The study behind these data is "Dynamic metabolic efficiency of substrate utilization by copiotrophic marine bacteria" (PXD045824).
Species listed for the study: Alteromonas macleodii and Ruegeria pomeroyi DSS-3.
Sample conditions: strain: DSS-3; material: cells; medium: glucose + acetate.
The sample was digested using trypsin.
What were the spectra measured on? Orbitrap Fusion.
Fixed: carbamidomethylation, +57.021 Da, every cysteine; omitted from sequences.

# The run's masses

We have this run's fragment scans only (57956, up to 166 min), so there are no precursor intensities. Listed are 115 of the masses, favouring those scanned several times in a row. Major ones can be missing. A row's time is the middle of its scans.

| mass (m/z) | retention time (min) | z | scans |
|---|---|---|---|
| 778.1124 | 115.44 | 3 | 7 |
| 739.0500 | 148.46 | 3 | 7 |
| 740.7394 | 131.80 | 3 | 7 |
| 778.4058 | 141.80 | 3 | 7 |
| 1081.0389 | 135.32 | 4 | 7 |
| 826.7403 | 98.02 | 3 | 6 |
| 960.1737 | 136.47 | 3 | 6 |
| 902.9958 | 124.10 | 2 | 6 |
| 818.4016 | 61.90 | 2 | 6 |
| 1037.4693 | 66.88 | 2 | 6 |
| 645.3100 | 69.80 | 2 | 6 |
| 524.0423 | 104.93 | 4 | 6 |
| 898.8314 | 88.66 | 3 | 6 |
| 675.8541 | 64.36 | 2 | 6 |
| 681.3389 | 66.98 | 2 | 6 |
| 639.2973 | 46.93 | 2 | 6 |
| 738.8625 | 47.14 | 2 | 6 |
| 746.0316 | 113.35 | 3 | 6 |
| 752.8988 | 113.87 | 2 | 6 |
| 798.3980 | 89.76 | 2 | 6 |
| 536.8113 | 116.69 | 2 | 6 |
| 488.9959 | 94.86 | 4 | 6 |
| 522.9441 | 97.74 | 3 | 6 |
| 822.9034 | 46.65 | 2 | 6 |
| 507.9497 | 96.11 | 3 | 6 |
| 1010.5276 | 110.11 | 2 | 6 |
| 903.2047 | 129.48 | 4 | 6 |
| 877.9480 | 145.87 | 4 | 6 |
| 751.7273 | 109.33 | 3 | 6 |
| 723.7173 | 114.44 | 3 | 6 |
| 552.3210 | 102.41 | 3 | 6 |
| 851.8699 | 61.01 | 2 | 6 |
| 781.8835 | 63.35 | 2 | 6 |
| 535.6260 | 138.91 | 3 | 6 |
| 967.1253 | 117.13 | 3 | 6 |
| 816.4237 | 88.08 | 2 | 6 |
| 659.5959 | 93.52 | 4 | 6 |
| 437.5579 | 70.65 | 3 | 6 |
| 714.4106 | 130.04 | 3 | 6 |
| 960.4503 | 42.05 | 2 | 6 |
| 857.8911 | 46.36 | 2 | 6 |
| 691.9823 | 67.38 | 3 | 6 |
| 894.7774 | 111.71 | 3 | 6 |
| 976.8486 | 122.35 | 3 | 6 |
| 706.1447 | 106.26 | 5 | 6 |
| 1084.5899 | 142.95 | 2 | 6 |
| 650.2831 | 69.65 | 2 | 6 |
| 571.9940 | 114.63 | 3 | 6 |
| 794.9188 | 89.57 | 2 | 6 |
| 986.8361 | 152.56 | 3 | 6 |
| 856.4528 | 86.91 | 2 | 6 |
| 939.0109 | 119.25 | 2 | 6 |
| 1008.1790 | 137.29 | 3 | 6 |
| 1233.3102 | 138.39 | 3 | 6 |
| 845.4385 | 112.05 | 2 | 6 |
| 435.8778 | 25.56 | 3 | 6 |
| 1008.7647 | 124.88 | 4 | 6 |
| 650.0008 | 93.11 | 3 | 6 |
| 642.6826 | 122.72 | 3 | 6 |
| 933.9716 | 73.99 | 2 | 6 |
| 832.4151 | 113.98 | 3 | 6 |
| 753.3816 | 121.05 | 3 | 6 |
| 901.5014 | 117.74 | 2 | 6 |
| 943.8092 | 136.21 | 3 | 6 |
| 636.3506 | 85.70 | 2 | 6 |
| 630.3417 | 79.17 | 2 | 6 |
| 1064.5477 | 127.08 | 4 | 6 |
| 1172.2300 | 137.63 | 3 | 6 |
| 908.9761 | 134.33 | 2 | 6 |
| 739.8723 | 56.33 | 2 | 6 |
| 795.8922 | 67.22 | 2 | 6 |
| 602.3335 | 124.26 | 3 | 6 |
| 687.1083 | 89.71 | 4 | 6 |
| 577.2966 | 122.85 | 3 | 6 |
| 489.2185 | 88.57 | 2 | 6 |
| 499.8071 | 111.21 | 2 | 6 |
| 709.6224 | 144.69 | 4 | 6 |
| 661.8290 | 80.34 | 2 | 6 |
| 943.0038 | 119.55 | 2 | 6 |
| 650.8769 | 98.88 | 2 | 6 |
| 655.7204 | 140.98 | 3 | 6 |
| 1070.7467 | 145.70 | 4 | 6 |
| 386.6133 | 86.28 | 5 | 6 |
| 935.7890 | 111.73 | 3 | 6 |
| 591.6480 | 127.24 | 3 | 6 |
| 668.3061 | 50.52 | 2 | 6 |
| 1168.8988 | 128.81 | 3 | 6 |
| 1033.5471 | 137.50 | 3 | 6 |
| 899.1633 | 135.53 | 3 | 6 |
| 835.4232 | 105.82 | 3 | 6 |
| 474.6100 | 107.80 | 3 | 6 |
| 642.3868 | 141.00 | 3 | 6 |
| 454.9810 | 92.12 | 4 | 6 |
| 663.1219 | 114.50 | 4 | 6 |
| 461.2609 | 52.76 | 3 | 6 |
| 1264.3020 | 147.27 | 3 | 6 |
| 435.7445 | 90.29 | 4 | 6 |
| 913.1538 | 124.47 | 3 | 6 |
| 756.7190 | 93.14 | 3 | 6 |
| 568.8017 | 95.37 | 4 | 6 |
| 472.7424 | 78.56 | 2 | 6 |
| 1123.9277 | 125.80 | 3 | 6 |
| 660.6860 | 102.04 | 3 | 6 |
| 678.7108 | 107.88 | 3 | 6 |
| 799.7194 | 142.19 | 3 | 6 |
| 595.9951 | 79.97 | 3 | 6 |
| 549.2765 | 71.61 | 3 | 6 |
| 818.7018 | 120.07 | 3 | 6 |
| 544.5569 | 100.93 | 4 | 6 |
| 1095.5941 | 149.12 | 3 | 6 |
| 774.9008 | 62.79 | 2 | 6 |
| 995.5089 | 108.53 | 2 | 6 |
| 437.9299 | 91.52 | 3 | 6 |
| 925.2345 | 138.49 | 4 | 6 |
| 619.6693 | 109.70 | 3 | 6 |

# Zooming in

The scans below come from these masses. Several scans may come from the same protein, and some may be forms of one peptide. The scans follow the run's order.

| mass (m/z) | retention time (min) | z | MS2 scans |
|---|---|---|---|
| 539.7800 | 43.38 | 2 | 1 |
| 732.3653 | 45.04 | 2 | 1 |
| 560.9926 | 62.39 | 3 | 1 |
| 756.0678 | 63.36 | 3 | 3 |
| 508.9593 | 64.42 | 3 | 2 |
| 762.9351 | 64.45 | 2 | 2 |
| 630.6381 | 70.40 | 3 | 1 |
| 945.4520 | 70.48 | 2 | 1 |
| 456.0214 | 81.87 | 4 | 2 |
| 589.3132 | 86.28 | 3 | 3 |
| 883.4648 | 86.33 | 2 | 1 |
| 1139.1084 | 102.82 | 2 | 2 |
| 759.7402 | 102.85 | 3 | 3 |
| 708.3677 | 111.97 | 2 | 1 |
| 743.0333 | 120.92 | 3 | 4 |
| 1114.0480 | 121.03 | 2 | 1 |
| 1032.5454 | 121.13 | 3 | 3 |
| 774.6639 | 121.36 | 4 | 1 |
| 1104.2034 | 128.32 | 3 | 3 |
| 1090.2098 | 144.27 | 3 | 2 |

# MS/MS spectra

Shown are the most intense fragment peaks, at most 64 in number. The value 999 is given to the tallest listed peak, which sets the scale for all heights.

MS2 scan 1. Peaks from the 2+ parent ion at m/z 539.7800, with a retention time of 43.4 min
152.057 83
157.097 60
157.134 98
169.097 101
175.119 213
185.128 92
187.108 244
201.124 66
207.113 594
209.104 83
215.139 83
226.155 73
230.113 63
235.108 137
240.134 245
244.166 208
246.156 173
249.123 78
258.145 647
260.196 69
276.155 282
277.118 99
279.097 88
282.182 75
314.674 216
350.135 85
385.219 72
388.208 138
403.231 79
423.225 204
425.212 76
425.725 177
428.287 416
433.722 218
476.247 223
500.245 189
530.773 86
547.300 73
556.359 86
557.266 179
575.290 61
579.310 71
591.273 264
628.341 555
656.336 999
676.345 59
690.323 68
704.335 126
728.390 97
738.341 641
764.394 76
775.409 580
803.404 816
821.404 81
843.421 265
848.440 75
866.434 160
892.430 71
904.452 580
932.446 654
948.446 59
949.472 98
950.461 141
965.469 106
Top hit: IDRDGVFEK [99%]
What each peak is:
656.336  b6
803.404  b7
932.446  b8
258.145  y2-18
775.409  a7
904.452  a8
628.341  a6
276.155  y2
423.225  y3
500.245  b4
557.266  b5
425.725  y7^2+
965.469  y8
530.773  precursor-18^2+
385.219  b3
579.310  y5
201.124  a2
948.446  y8-17

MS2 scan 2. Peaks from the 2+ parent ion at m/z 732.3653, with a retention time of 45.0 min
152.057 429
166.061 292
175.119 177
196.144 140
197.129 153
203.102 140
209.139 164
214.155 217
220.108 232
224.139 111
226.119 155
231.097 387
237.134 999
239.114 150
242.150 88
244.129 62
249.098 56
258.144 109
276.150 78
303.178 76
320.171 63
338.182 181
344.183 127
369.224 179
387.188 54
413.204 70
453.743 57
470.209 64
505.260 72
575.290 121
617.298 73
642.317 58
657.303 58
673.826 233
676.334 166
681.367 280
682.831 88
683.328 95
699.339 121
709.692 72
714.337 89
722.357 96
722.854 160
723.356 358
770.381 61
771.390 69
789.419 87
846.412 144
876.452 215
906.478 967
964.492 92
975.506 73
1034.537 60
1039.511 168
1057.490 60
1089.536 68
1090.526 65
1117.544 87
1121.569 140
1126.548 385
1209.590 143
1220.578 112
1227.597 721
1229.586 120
Top hit: VHTSYSITGANTGR [99%]
What each peak is:
237.134  b2
1227.597  y12
1126.548  y11
723.356  precursor-18^2+
673.826  y13-18^2+
876.452  y9
338.182  b3
175.119  y1
1039.511  y10
676.334  y7
209.139  a2
1209.590  y12-18
575.290  y6
683.328  y13^2+ isotope
682.831  y13^2+
789.419  y8
320.171  b3-18
770.381  b7-18
657.303  b6-18
Likely interfering peptide: TELSQPQPTNPPR (2+), giving b2 231.097, b3 344.183, y3 369.224, y6 681.367, y8 906.478, y9 1034.537, y10 1121.569

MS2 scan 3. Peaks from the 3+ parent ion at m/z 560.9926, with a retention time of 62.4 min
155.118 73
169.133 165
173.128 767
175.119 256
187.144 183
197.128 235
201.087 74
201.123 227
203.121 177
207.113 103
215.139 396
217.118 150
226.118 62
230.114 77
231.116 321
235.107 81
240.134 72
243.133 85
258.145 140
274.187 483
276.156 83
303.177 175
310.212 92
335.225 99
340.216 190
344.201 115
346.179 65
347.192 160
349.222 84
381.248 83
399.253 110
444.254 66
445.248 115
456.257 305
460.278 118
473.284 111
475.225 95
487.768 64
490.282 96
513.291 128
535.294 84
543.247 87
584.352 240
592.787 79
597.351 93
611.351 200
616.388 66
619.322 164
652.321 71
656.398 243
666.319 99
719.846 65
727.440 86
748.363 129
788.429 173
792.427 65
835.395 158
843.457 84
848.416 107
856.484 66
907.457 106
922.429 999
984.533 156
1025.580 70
Top hit: RIADKLGAEAPVIAEK [99%]
What each peak is:
456.257  b4
656.398  y6
584.352  b5
611.351  b12^2+
340.216  b6-18^2+
347.192  y3
984.533  y10
258.145  y2-18
513.291  b10^2+
460.278  y4
310.212  int. PVI
727.440  y7
349.222  b6^2+
381.248  int. APVI
276.156  y2
1025.580  b10
856.484  y8

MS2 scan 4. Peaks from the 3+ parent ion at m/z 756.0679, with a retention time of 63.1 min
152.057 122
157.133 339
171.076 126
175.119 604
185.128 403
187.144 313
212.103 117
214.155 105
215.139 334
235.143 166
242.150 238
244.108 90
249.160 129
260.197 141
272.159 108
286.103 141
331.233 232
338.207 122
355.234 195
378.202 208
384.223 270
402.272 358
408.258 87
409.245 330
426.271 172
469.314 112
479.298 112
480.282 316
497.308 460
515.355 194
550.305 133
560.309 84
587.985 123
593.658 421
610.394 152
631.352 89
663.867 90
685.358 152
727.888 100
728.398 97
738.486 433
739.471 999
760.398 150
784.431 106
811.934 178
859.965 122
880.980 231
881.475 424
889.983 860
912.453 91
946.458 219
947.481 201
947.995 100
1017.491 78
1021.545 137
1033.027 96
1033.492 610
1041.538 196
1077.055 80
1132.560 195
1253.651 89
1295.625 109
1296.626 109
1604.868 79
Top hit: LASTDPNLQNIPVRTEEGRR [99%]
What each peak is:
889.983  y15^2+
175.119  y1
881.475  y15-17^2+
185.128  b2
157.133  a2
880.980  y15-18^2+
947.481  y16^2+
1041.538  y18^2+
550.305  y9^2+
272.159  b3
784.431  y13^2+
727.888  y12^2+
1033.027  y18-17^2+
663.867  y11^2+
1077.055  y19^2+

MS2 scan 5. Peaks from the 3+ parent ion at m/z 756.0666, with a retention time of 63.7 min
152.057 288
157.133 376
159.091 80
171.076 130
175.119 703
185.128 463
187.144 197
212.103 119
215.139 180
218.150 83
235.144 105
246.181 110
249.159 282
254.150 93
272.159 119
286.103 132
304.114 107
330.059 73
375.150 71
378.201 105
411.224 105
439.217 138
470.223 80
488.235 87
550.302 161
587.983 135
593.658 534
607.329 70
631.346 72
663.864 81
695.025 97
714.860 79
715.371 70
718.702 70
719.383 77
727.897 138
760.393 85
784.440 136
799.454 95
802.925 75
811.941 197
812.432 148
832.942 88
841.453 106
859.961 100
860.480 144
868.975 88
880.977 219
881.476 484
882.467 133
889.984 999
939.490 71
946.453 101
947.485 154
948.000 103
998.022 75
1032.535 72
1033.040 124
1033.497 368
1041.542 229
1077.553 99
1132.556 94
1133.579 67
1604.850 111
Same precursor as scan 4. Recurring here: that scan's y1, y9^2+, y11^2+, y12^2+, y13^2+, y15^2+, y16^2+ and y18^2+.
Top hit: LASTDPNLQNIPVRTEEGRR [99%]
What each peak is:
889.984  y15^2+
175.119  y1
881.476  y15-17^2+
185.128  b2
157.133  a2
1041.542  y18^2+
880.977  y15-18^2+
550.302  y9^2+
947.485  y16^2+
727.897  y12^2+
784.440  y13^2+
286.103  int. STD-18
1033.040  y18-18^2+ isotope
212.103  int. PN
272.159  b3
304.114  int. STD
841.453  y14^2+
254.150  b3-18
832.942  y14-17^2+
488.235  b5
663.864  y11^2+
470.223  b5-18
719.383  y12-17^2+
998.022  y17^2+
1032.535  y18-18^2+
375.150  int. ASTD

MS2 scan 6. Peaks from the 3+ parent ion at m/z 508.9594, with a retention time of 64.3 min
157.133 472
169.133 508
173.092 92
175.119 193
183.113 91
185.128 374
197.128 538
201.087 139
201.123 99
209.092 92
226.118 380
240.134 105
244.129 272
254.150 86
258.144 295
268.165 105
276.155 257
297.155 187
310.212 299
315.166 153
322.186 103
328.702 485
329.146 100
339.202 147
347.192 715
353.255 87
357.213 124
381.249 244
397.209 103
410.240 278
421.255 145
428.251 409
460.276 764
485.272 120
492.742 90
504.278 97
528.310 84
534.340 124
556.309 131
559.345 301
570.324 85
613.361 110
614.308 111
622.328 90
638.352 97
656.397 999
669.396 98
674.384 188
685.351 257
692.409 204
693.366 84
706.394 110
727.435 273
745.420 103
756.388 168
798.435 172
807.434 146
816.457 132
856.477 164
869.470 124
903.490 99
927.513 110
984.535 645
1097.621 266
Compared with scan 3, the neutral mass is about 156.10 Da lighter. Shared peaks include scan 3's y2, y3, y4, y6, y7, y8 and y10. Moved by the same mass: that scan's b5 to 428.251 (b4 here), b10 to 869.470 (b9 here).
Top hit: IADKLGAEAPVIAEK [99%]
What each peak is:
656.397  y6
460.276  y4
347.192  y3
984.535  y10
197.128  int. PV
169.133  int. PV-28
328.702  y6^2+
157.133  a2
428.251  b4
185.128  b2
559.345  y5
310.212  int. PVI
258.144  y2-18
410.240  b4-18
727.435  y7
244.129  int. DK
1097.621  y11
276.155  y2
381.249  int. APVI
798.435  b8
856.477  y8
315.166  int. ADK
201.087  int. AE
869.470  b9
357.213  int. DKL
706.394  y14^2+
927.513  y9
613.361  y12^2+
268.165  int. APV
397.209  int. EAPV
329.146  int. GAEA
669.396  b7
173.092  int. AE-28

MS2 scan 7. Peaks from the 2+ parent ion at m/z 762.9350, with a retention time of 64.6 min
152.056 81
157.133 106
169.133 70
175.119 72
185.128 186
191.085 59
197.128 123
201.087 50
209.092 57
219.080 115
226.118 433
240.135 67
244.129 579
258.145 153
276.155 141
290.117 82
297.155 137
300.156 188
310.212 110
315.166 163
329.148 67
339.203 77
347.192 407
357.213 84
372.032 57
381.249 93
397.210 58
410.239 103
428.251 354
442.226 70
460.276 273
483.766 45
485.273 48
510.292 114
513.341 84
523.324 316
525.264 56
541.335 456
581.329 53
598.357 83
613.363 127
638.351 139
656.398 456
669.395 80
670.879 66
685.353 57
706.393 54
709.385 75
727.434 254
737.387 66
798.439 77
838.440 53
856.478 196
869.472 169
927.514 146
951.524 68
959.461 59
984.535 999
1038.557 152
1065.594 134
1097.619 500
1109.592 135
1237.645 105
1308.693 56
Same neutral mass as scan 6, in a different charge state and at about the same time. Recurring here: that scan's y6, y7, y8, y9, y10, y11, y12^2+ and y14^2+.
Top hit: IADKLGAEAPVIAEK [99%]
What each peak is:
984.535  y10
244.129  int. DK
1097.619  y11
656.398  y6
541.335  b5
347.192  y3
428.251  b4
523.324  b5-18
460.276  y4
727.434  y7
856.478  y8
300.156  b3
185.128  b2
869.472  b9
315.166  int. ADK
258.145  y2-18
927.514  y9
276.155  y2
1065.594  b11
613.363  y12^2+
197.128  int. PV
510.292  int. PVIAE
310.212  int. PVI
157.133  a2
410.239  b4-18
381.249  int. APVI
357.213  int. DKL
513.341  a5
598.357  b6
669.395  b7
798.439  b8
169.133  int. PV-28
329.148  int. GAEA
670.879  y13^2+
397.210  int. EAPV
706.393  y14^2+
581.329  b6-17
201.087  int. AE
483.766  b10^2+

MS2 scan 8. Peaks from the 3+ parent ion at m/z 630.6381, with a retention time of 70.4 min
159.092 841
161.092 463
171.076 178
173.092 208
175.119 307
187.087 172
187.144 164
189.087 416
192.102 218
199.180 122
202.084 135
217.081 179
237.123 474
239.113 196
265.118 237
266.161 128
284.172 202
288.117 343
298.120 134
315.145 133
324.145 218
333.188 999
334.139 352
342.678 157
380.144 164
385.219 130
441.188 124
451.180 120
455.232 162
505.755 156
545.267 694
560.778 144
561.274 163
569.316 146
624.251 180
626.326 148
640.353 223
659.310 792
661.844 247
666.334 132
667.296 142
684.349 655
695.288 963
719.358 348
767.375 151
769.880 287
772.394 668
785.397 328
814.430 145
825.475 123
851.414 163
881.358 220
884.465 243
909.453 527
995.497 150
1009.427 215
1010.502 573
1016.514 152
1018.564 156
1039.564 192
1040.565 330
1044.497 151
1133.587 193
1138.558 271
Top hit: STYTDALQTHINPDTGR [99%]
What each peak is:
333.188  y3
659.310  y6
545.267  y5
772.394  y7
1010.502  y9
909.453  y8
237.123  int. TY-28
161.092  a2
189.087  b2
334.139  b3-18
719.358  y13^2+
288.117  int. TDA
175.119  y1
769.880  y14^2+
1138.558  y10
661.844  y12^2+
265.118  int. TY
239.113  int. TH
217.081  int. TD
171.076  b2-18
380.144  int. YTD
851.414  y15^2+
561.274  y10-17^2+
455.232  y8^2+
505.755  y9^2+
626.326  y11^2+
560.778  y10-18^2+
451.180  int. YTDA
Likely interfering peptide: HWENGAWQVTPAMTHK (3+), giving y2 284.172, b2 324.145, y3 385.219, b5 624.251, y6 684.349, b6 695.288, y7 785.397, y8 884.465, b8 1009.427

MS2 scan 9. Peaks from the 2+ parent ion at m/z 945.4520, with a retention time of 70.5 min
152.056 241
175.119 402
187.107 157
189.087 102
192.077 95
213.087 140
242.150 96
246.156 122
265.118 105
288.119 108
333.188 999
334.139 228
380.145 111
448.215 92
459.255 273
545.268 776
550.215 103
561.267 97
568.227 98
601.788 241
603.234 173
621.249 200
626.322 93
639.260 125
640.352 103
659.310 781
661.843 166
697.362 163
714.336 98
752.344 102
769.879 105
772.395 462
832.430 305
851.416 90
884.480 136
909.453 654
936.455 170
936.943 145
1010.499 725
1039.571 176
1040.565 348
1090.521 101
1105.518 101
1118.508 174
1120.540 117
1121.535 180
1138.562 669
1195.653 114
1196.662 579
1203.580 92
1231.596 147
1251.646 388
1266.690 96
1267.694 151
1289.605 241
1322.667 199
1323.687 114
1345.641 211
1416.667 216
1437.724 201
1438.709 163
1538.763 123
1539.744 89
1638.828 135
The same neutral mass as scan 8, at another charge and at about the same time. The peaks in common include that scan's y7, y8, y9, y10, y11^2+, y12^2+, y14^2+ and y15^2+.
Top hit: STYTDALQTHINPDTGR [99%]
What each peak is:
333.188  y3
659.310  y6
545.268  y5
1010.499  y9
1138.562  y10
909.453  y8
772.395  y7
175.119  y1
1251.646  y11
334.139  b3-18
1345.641  b12
1437.724  y13
621.249  b6-18
1322.667  y12
1121.535  y10-17
1118.508  b10
936.455  precursor-18^2+
661.843  y12^2+
1231.596  b11
936.943  precursor-17^2+
213.087  int. PD
639.260  b6
1538.763  y14
1120.540  y10-18
380.145  int. YTD
288.119  int. TDA
265.118  int. TY
769.879  y14^2+
550.215  b5-18
189.087  b2
752.344  b7
1090.521  a10
568.227  b5
561.267  y10-17^2+
242.150  int. LQ
626.322  y11^2+
448.215  y4
851.416  y15^2+

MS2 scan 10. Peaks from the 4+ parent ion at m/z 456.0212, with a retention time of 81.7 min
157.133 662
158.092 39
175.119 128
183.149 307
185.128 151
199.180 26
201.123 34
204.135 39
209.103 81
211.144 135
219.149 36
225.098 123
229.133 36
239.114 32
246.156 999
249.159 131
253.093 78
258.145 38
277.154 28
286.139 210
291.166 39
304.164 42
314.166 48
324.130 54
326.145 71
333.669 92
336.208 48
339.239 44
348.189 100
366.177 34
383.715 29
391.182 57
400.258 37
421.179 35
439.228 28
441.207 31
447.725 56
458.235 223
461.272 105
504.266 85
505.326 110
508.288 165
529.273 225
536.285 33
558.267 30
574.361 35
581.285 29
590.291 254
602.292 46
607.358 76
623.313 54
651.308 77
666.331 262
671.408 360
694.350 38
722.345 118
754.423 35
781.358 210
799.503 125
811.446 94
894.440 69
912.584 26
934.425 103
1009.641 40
Top hit: YLSHTPIPIKPLLGSGK [99%]
What each peak is:
671.408  y7
249.159  a2
799.503  y8
505.326  y10^2+
461.272  y5
348.189  y4
336.208  y7^2+
602.292  b5
1009.641  y10
204.135  y2
291.166  y3
400.258  y8^2+
574.361  y6
277.154  b2
912.584  y9
Likely interfering peptide: ALGDLLDHAPDAR (3+), giving y1 175.119, b2 185.128, y2 246.156, y4 458.235, y5 529.273, y6 666.331, y7 781.358, y8 894.440

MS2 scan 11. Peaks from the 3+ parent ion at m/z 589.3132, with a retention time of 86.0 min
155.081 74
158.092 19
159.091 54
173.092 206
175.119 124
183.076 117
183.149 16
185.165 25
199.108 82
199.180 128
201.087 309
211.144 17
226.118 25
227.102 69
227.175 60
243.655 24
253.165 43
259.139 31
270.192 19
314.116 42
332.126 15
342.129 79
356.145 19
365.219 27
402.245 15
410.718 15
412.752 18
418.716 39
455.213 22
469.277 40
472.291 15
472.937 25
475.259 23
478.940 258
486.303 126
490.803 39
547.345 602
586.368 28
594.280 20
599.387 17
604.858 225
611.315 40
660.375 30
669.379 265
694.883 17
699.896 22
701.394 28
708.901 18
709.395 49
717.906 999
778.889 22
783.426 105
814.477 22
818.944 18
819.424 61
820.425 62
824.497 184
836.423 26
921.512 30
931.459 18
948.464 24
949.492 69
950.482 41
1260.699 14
Top hit: EAMPEDLRPQIPLTR [99%]
What each peak is:
717.906  y12^2+
547.345  y9^2+
201.087  b2
669.379  y11^2+
478.940  y12^3+
604.858  y10^2+
173.092  a2
824.497  y7
486.303  y4
175.119  y1
183.076  b2-18
783.426  y13^2+
199.108  int. PE-28
342.129  int. PED
227.102  int. PE
709.395  y12-17^2+
314.116  b3-18
611.315  int. PEDLR
469.277  y4-17
490.803  y8^2+
259.139  y2-17
660.375  y11-18^2+
226.118  int. PQ
243.655  y4^2+
455.213  int. PEDL
158.092  y1-17
270.192  int. LR
818.944  y14^2+
412.752  y7^2+
708.901  y12-18^2+
599.387  y5
211.144  int. IP
183.149  int. IP-28
332.126  b3

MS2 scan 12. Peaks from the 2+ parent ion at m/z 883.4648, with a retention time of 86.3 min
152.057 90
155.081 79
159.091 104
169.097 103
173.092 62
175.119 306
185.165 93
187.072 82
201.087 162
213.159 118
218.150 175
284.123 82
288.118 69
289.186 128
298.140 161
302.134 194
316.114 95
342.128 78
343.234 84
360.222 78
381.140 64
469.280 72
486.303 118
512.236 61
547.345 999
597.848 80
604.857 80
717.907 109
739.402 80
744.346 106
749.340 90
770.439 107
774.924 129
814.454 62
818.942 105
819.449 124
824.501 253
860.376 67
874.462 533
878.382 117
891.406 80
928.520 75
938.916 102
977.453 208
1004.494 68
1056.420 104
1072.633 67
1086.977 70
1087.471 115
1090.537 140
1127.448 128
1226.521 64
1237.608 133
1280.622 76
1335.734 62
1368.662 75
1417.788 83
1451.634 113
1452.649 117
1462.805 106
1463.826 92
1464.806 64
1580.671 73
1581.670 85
The same neutral mass as scan 11, at another charge and at about the same time. The peaks in common include scan 11's b2, y1, y4, y7, y9^2+, y10^2+, y12^2+ and y14^2+.
Top hit: EAMPEDLRPQIPLTR [99%]
What each peak is:
547.345  y9^2+
874.462  precursor-18^2+
175.119  y1
824.501  y7
201.087  b2
819.449  y14^2+ isotope
486.303  y4
717.907  y12^2+
818.942  y14^2+
1417.788  y12-17
604.857  y10^2+
342.128  int. PED
1280.622  b11
469.280  y4-17
173.092  a2
Likely interfering peptide: DAEILVAGDNFGCGSSR (2+), giving b2 187.072, b3 316.114, y10 1056.420, y11 1127.448, y12 1226.521

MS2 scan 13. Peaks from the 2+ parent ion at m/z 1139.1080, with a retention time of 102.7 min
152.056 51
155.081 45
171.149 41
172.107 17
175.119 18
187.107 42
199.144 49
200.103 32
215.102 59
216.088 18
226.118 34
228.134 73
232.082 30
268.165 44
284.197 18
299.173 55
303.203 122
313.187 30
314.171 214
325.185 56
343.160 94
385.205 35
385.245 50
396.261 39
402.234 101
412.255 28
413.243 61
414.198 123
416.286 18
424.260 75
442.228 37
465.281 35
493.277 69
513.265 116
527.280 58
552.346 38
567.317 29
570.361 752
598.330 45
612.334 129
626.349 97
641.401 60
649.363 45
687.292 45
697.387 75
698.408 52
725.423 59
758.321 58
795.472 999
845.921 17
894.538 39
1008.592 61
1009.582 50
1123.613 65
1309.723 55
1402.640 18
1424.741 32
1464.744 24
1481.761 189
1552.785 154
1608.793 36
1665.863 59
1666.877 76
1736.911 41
Top hit: VVDVQALAGDSVDNVPGAPGIGVK [99%]
What each peak is:
795.472  y9
570.361  y6
314.171  b3
1481.761  y16
1552.785  y17
612.334  b6
414.198  int. DVQA
303.203  y3
343.160  int. DVQ
1666.877  y18 isotope
228.134  int. VQ
493.277  int. PGAPGI
1123.613  y12
413.243  b4
1008.592  y11
641.401  y7
1665.863  y18
215.102  int. VD
725.423  b7
325.185  int. VPGA
1309.723  y14
299.173  int. VQA
698.408  y8
385.245  a4
199.144  b2
155.081  int. PG
268.165  int. PGI
187.107  int. SV
1736.911  y19
171.149  a2
894.538  y10
442.228  int. VDVQ
226.118  int. PGA
200.103  int. QA
1424.741  y15
313.187  int. QAL
412.255  int. VQAL
1464.744  b15-18
416.286  y4
172.107  int. QA-28

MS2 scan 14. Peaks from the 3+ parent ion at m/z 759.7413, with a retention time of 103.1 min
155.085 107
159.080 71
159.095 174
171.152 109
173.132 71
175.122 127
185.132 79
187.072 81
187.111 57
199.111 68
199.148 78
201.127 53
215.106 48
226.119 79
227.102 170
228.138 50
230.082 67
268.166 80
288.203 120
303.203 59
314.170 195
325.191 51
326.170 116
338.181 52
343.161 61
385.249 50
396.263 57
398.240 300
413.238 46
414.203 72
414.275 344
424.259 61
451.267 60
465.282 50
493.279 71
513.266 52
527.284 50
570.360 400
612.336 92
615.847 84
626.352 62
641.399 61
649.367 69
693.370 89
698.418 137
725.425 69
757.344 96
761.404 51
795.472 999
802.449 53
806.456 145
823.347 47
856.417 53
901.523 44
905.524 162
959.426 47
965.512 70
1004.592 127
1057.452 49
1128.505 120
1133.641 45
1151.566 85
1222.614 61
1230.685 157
Same neutral mass as scan 13, in a different charge state and at about the same time. Shared peaks include scan 13's b4, b6, b7, y3, y6, y7, y8 and y9.
Top hit: VVDVQALAGDSVDNVPGAPGIGVK [90%]
What each peak is:
795.472  y9
570.360  y6
398.240  y9^2+
314.170  b3
698.418  y8
612.336  b6
268.166  int. PGI
226.119  int. PGA
493.279  int. PGAPGI
725.425  b7
343.161  int. DVQ
641.399  y7
303.203  y3
413.238  b4

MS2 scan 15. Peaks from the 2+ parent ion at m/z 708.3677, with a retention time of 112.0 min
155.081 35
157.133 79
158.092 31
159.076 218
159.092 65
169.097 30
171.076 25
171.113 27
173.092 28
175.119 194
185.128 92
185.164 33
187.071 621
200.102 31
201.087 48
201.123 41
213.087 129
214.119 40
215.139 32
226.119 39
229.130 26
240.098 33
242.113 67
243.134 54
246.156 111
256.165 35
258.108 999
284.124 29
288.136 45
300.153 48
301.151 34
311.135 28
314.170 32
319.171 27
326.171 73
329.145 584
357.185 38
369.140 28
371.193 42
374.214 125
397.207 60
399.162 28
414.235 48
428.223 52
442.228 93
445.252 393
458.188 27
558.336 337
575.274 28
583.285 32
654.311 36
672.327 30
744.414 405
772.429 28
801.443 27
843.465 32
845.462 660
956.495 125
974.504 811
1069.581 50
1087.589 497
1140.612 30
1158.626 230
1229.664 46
Top hit: DAAALETWIAQAR [99%]
What each peak is:
258.108  b3
974.504  y8
845.462  y7
187.071  b2
329.145  b4
1087.589  y9
744.414  y6
445.252  y4
558.336  y5
1158.626  y10
159.076  a2
175.119  y1
956.495  y8-18
374.214  y3
246.156  y2
442.228  b5
185.128  int. AL
157.133  int. AL-28
159.092  Imm-W
243.134  int. LE
428.223  y4-17
1069.581  y9-18
414.235  a5
1229.664  y11
288.136  int. TW
214.119  int. AAA
357.185  y3-17
654.311  b7-18
256.165  int. AAL
301.151  a4
240.098  b3-18
314.170  int. ALE
215.139  int. LE-28
200.102  int. AQ
158.092  y1-17
1140.612  y10-18
311.135  b4-18
229.130  y2-17

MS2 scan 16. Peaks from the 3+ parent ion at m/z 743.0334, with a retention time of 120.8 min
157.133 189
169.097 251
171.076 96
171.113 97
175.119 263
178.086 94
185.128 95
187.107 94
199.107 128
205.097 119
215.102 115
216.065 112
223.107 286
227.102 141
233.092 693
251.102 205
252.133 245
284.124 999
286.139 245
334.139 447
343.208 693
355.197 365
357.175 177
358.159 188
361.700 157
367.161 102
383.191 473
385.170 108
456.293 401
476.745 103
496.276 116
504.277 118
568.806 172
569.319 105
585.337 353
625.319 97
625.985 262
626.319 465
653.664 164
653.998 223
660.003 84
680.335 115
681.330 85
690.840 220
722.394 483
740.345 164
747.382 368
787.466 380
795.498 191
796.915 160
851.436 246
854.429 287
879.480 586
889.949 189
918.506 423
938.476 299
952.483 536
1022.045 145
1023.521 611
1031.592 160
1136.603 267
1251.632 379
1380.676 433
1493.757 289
Top hit: YSTPADVLEDLATEHELPAR [99%]
What each peak is:
284.124  int. PAD
233.092  b2-18
343.208  y3
1023.521  y9
952.483  y8
722.394  y6
383.191  int. PADV
626.319  y11^2+
334.139  b3-18
1380.676  y12
456.293  y4
1251.632  y11
747.382  y13^2+
585.337  y5
938.476  y17^2+
1493.757  y13
854.429  y15^2+
223.107  a2
1136.603  y10
175.119  y1
625.985  y17^3+
169.097  int. PA
851.436  y7
286.139  int. STP
690.840  y12^2+
251.102  b2
889.949  y16^2+
157.133  int. LA-28
358.159  int. LED
357.175  int. STPA
568.806  y10^2+
796.915  y14^2+
361.700  y6^2+
199.107  int. TP
496.276  int. PADVL
215.102  int. DV
385.170  int. TPAD
476.745  y8^2+
171.113  int. TP-28
625.319  int. PADVLE
185.128  int. LA
187.107  int. DV-28
Likely interfering peptide: DGGPELMGLISLER (2+), giving y4 504.277, y7 787.466, y8 918.506, y9 1031.592

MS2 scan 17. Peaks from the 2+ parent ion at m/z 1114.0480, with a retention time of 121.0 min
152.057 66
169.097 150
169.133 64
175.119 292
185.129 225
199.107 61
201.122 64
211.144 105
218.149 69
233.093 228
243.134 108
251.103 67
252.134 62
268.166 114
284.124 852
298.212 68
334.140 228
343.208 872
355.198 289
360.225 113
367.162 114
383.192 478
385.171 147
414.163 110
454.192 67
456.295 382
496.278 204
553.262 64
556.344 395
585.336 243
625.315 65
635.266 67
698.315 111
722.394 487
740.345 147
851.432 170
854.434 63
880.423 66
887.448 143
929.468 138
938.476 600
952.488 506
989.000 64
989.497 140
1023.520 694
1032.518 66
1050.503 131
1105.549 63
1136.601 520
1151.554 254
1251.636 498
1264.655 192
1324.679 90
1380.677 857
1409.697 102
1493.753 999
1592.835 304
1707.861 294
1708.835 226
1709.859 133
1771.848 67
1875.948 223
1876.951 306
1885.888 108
The same neutral mass as scan 16, in a different charge state and at about the same time. Shared peaks include that scan's y8, y9, y10, y11, y12, y13, y15^2+ and y17^2+.
Top hit: YSTPADVLEDLATEHELPAR [99%]
What each peak is:
1493.753  y13
343.208  y3
1380.677  y12
284.124  int. PAD
1023.520  y9
938.476  y17^2+
1136.601  y10
952.488  y8
1251.636  y11
722.394  y6
383.192  int. PADV
456.295  y4
1876.951  y17 isotope
1592.835  y14
1707.861  y15
175.119  y1
585.336  y5
233.093  b2-18
334.140  b3-18
185.129  int. LA
1875.948  y17
496.278  int. PADVL
851.432  y7
169.097  int. PA
385.171  int. TPAD
989.497  y18^2+ isotope
929.468  y17-18^2+
243.134  int. LE
211.144  int. LP
251.103  b2
635.266  b6
1032.518  y19^2+
625.315  int. PADVLE
989.000  y18^2+
1105.549  precursor-17^2+
854.434  y15^2+
199.107  int. TP

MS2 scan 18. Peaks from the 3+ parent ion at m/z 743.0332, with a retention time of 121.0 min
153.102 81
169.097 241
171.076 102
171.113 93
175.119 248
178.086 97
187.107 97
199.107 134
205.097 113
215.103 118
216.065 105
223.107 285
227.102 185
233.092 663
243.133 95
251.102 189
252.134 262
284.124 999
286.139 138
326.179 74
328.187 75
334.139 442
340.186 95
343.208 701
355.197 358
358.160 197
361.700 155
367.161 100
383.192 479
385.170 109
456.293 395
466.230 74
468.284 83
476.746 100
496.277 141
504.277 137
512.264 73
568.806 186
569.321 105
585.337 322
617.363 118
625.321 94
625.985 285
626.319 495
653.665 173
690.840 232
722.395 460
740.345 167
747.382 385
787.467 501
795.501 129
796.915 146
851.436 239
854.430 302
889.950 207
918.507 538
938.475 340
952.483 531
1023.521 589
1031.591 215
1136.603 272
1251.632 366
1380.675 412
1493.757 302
The same precursor as scan 16 and at about the same time. Shared peaks include scan 16's y12^2+, y13, y13^2+, y14^2+, y15^2+, y16^2+, y17^2+ and y17^3+.
Top hit: YSTPADVLEDLATEHELPAR [99%]
What each peak is:
284.124  int. PAD
343.208  y3
233.092  b2-18
1023.521  y9
952.483  y8
626.319  y11^2+
383.192  int. PADV
722.395  y6
334.139  b3-18
1380.675  y12
456.293  y4
747.382  y13^2+
1251.632  y11
938.475  y17^2+
585.337  y5
1493.757  y13
854.430  y15^2+
223.107  a2
625.985  y17^3+
1136.603  y10
175.119  y1
169.097  int. PA
851.436  y7
690.840  y12^2+
889.950  y16^2+
358.160  int. LED
251.102  b2
568.806  y10^2+
361.700  y6^2+
796.915  y14^2+
496.277  int. PADVL
286.139  int. STP
199.107  int. TP
215.103  int. DV
385.170  int. TPAD
476.746  y8^2+
187.107  int. DV-28
243.133  int. LE
340.186  int. ELP
625.321  int. PADVLE
171.113  int. TP-28
328.187  int. DVL
326.179  y3-17
512.264  y9^2+
Likely interfering peptide: DGGPELMGLISLER (2+), giving y4 504.277, y5 617.363, y7 787.467, y8 918.507, y9 1031.591

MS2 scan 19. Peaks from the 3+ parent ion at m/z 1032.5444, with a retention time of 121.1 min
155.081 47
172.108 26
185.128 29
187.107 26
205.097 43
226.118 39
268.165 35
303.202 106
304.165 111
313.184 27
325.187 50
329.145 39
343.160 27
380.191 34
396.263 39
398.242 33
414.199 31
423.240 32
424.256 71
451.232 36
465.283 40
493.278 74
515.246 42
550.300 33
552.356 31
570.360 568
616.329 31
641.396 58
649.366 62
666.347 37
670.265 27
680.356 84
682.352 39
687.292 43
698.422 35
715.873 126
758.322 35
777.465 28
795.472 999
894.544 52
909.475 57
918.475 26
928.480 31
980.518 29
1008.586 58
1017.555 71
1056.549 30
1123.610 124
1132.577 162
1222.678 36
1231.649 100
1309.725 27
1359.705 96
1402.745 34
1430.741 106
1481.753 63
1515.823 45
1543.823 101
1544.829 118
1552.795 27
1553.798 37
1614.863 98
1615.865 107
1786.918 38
Relative to scan 14, this peptide measures about 818.41 Da heavier. Shared peaks include that scan's y3, y6, y7, y8, y9 and y9^2+. Shifted by that mass: scan 14's b3 to 1132.577 (b10 here), b4 to 1231.649 (b11 here), b6 to 1430.741 (b13 here), b7 to 1543.823 (b14 here).
Top hit: FGVFPDRVVDVQALAGDSVDNVPGAPGIGVK [99%]
What each peak is:
795.472  y9
570.360  y6
1132.577  b10
715.873  b13^2+
1123.610  y12
1544.829  b14 isotope
304.165  b3
1615.865  b15 isotope
303.202  y3
1430.741  b13
1543.823  b14
1231.649  b11
1614.863  b15
1359.705  b12
680.356  b12^2+
493.278  int. PGAPGI
424.256  int. PGIGV
1017.555  b9
1481.753  y16
1008.586  y11
641.396  y7
894.544  y10
325.187  int. VPGA
155.081  int. PG
1515.823  a14
205.097  b2
329.145  int. VDN
226.118  int. PGA
682.352  int. PDRVVD
1786.918  b17
1553.798  y17 isotope
1222.678  y13
451.232  b4
698.422  y8
268.165  int. PGI
1402.745  a13
380.191  int. PGAPG
398.242  y9^2+
423.240  a4
414.199  int. DVQA
928.480  b18-18^2+
616.329  b11^2+
185.128  int. AL
343.160  int. DVQ
1552.795  y17
313.184  int. QAL
187.107  int. SV
918.475  b8

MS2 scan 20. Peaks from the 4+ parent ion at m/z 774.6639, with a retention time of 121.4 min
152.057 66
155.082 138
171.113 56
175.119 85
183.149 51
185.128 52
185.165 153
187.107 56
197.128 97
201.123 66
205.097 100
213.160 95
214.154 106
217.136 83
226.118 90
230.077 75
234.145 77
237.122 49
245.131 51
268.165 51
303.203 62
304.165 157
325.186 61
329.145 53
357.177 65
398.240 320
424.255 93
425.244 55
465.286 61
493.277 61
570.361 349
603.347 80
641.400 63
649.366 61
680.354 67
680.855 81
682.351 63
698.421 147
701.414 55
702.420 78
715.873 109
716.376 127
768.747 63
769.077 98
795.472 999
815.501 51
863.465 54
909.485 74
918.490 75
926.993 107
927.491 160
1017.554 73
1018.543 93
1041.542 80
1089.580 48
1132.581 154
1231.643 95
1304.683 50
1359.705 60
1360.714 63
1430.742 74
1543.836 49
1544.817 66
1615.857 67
The same neutral mass as scan 19, in a different charge state and at about the same time. The peaks in common include that scan's b13^2+, b14, y3, y6, y7, y8, y9 and y9^2+.
Top hit: FGVFPDRVVDVQALAGDSVDNVPGAPGIGVK [90%]
What each peak is:
795.472  y9
570.361  y6
398.240  y9^2+
304.165  b3
1132.581  b10
698.421  y8
155.082  int. PG
716.376  b13^2+ isotope
715.873  b13^2+
205.097  b2
197.128  int. VP
1231.643  b11
424.255  int. PGIGV
226.118  int. PGA
680.855  b12^2+ isotope
230.077  int. DN
918.490  b8
1430.742  b13
1017.554  b9
680.354  b12^2+
357.177  int. LAGD
641.400  y7
682.351  int. PDRVVD
1360.714  b12 isotope
303.203  y3
493.277  int. PGAPGI
325.186  int. VPGA
1359.705  b12
171.113  int. GI
187.107  int. SV
329.145  int. VDN
185.128  int. AL
268.165  int. PGI
1543.836  b14
1089.580  y23^2+

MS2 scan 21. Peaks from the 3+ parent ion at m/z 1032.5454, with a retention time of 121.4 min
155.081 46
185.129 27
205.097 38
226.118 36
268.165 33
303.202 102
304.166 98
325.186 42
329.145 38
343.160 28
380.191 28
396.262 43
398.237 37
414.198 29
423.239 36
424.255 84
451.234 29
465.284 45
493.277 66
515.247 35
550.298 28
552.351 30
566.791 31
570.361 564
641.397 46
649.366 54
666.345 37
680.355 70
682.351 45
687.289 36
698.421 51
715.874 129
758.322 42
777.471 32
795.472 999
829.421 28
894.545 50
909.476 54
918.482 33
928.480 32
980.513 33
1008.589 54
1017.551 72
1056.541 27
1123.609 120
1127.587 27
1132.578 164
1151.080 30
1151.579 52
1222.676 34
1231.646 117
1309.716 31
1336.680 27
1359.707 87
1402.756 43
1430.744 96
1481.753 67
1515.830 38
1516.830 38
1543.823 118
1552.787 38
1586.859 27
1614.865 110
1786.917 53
The same precursor as scan 19 and at about the same time. Shared peaks include that scan's y9, y9^2+, y10, y11, y12, y13, y16 and y17.
Top hit: FGVFPDRVVDVQALAGDSVDNVPGAPGIGVK [99%]
What each peak is:
795.472  y9
570.361  y6
1132.578  b10
715.874  b13^2+
1123.609  y12
1543.823  b14
1231.646  b11
1614.865  b15
303.202  y3
304.166  b3
1430.744  b13
1359.707  b12
424.255  int. PGIGV
1017.551  b9
680.355  b12^2+
1481.753  y16
493.277  int. PGAPGI
1008.589  y11
1786.917  b17
1151.579  b22^2+ isotope
698.421  y8
894.545  y10
155.081  int. PG
641.397  y7
682.351  int. PDRVVD
1402.756  a13
325.186  int. VPGA
329.145  int. VDN
1516.830  a14 isotope
1552.787  y17
1515.830  a14
205.097  b2
398.237  y9^2+
423.239  a4
226.118  int. PGA
1222.676  y13
918.482  b8
268.165  int. PGI
1309.716  y14
566.791  b10^2+
1151.080  b22^2+
414.198  int. DVQA
451.234  b4
343.160  int. DVQ
380.191  int. PGAPG
1586.859  a15
185.129  int. AL

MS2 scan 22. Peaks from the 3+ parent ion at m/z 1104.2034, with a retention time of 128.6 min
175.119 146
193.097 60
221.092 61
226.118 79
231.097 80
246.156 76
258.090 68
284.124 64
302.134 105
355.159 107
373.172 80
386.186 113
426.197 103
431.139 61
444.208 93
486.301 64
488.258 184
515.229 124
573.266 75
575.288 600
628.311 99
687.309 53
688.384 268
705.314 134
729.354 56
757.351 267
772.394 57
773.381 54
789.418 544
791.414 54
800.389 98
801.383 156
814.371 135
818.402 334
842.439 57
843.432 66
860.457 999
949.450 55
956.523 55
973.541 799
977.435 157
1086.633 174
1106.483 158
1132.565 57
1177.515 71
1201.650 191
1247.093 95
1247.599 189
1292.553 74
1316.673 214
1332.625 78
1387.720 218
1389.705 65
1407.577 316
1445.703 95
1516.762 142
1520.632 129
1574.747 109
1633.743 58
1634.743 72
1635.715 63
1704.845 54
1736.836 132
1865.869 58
Top hit: AATEAFNIPCKELEGYEADDIIATLSNQAR [99%]
What each peak is:
860.457  y8
973.541  y9
575.288  y5
789.418  y7
818.402  b8
757.351  int. PCKELE
1387.720  y13
1316.673  y12
1201.650  y11
1247.599  y22^2+ isotope
488.258  y4
1086.633  y10
801.383  b8-17
175.119  y1
1516.762  y14
705.314  b7
1736.836  y16
515.229  int. PCKE
386.186  int. PCK
1574.747  b14
355.159  b4-18
302.134  int. ATE
426.197  b5-18
628.311  int. PCKEL
800.389  b8-18
1445.703  b13
1247.093  y22^2+
444.208  b5
231.097  int. TE
373.172  b4
226.118  b3-18
1332.625  b12
246.156  y2
573.266  b6-18
258.090  int. PC
843.432  y8-17
284.124  int. ATE-18
431.139  int. EADD
221.092  int. GY
193.097  int. GY-28
1865.869  y17
842.439  y8-18
772.394  y7-17
956.523  y9-17
687.309  b7-18

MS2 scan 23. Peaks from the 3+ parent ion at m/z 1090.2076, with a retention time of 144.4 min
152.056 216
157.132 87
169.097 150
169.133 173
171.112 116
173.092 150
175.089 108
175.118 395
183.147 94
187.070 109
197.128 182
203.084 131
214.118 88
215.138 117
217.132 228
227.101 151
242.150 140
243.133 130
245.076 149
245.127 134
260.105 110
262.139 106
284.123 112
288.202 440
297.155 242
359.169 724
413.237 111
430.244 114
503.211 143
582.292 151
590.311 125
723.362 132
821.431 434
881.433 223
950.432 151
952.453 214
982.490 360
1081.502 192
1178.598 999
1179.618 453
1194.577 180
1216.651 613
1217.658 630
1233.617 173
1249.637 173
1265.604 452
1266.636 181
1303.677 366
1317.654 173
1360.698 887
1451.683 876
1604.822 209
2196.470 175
Top hit: MAGLEAEIHELAGEPFNVGSPAQVGEILFDK [90%]
What each peak is:
1360.698  y13
1451.683  b14
359.169  int. PFN
1217.658  y11 isotope
1216.651  y11
1265.604  b12
821.431  y7
1303.677  y12
297.155  int. PAQ
952.453  b9
1081.502  b10
1194.577  b11
242.150  int. AGL
203.084  b2
284.123  int. GEP
413.237  int. GEIL
260.105  b3
175.089  a2
262.139  y2

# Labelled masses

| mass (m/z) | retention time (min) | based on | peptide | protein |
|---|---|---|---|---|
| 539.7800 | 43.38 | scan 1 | IDRDGVFEK | polA |
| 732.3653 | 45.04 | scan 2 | VHTSYSITGANTGR | polA |
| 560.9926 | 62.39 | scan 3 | RIADKLGAEAPVIAEK | polA |
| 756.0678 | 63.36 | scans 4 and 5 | LASTDPNLQNIPVRTEEGRR | polA |
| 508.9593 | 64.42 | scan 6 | IADKLGAEAPVIAEK | polA |
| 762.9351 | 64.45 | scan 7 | IADKLGAEAPVIAEK | polA |
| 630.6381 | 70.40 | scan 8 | STYTDALQTHINPDTGR | polA |
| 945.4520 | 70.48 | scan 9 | STYTDALQTHINPDTGR | polA |
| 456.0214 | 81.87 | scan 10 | YLSHTPIPIKPLLGSGK | polA |
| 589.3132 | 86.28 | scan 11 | EAMPEDLRPQIPLTR | polA |
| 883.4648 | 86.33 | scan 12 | EAMPEDLRPQIPLTR | polA |
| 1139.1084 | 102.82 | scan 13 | VVDVQALAGDSVDNVPGAPGIGVK | polA |
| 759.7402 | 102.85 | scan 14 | VVDVQALAGDSVDNVPGAPGIGVK | polA |
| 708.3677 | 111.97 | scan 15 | DAAALETWIAQAR | polA |
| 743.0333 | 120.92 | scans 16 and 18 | YSTPADVLEDLATEHELPAR | polA |
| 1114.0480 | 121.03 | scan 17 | YSTPADVLEDLATEHELPAR | polA |
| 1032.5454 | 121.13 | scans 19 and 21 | FGVFPDRVVDVQALAGDSVDNVPGAPGIGVK | polA |
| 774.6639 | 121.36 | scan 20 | FGVFPDRVVDVQALAGDSVDNVPGAPGIGVK | polA |
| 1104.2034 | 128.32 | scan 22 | AATEAFNIPCKELEGYEADDIIATLSNQAR | polA |
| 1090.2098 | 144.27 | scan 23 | MAGLEAEIHELAGEPFNVGSPAQVGEILFDK | polA |

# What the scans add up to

- Scans 1, 2, 3, 4, 5, 6, 7, 8, 9, 10, 11, 12, 13, 14, 15, 16, 17, 18, 19, 20, 21, 22 and 23: 14 peptides of DNA polymerase I (polA, Q5LLS7). These scans cover residues 88-132, 166-205, 290-305, 331-343, 470-486, 567-597, 611-630 and 642-692 of its 933 residues.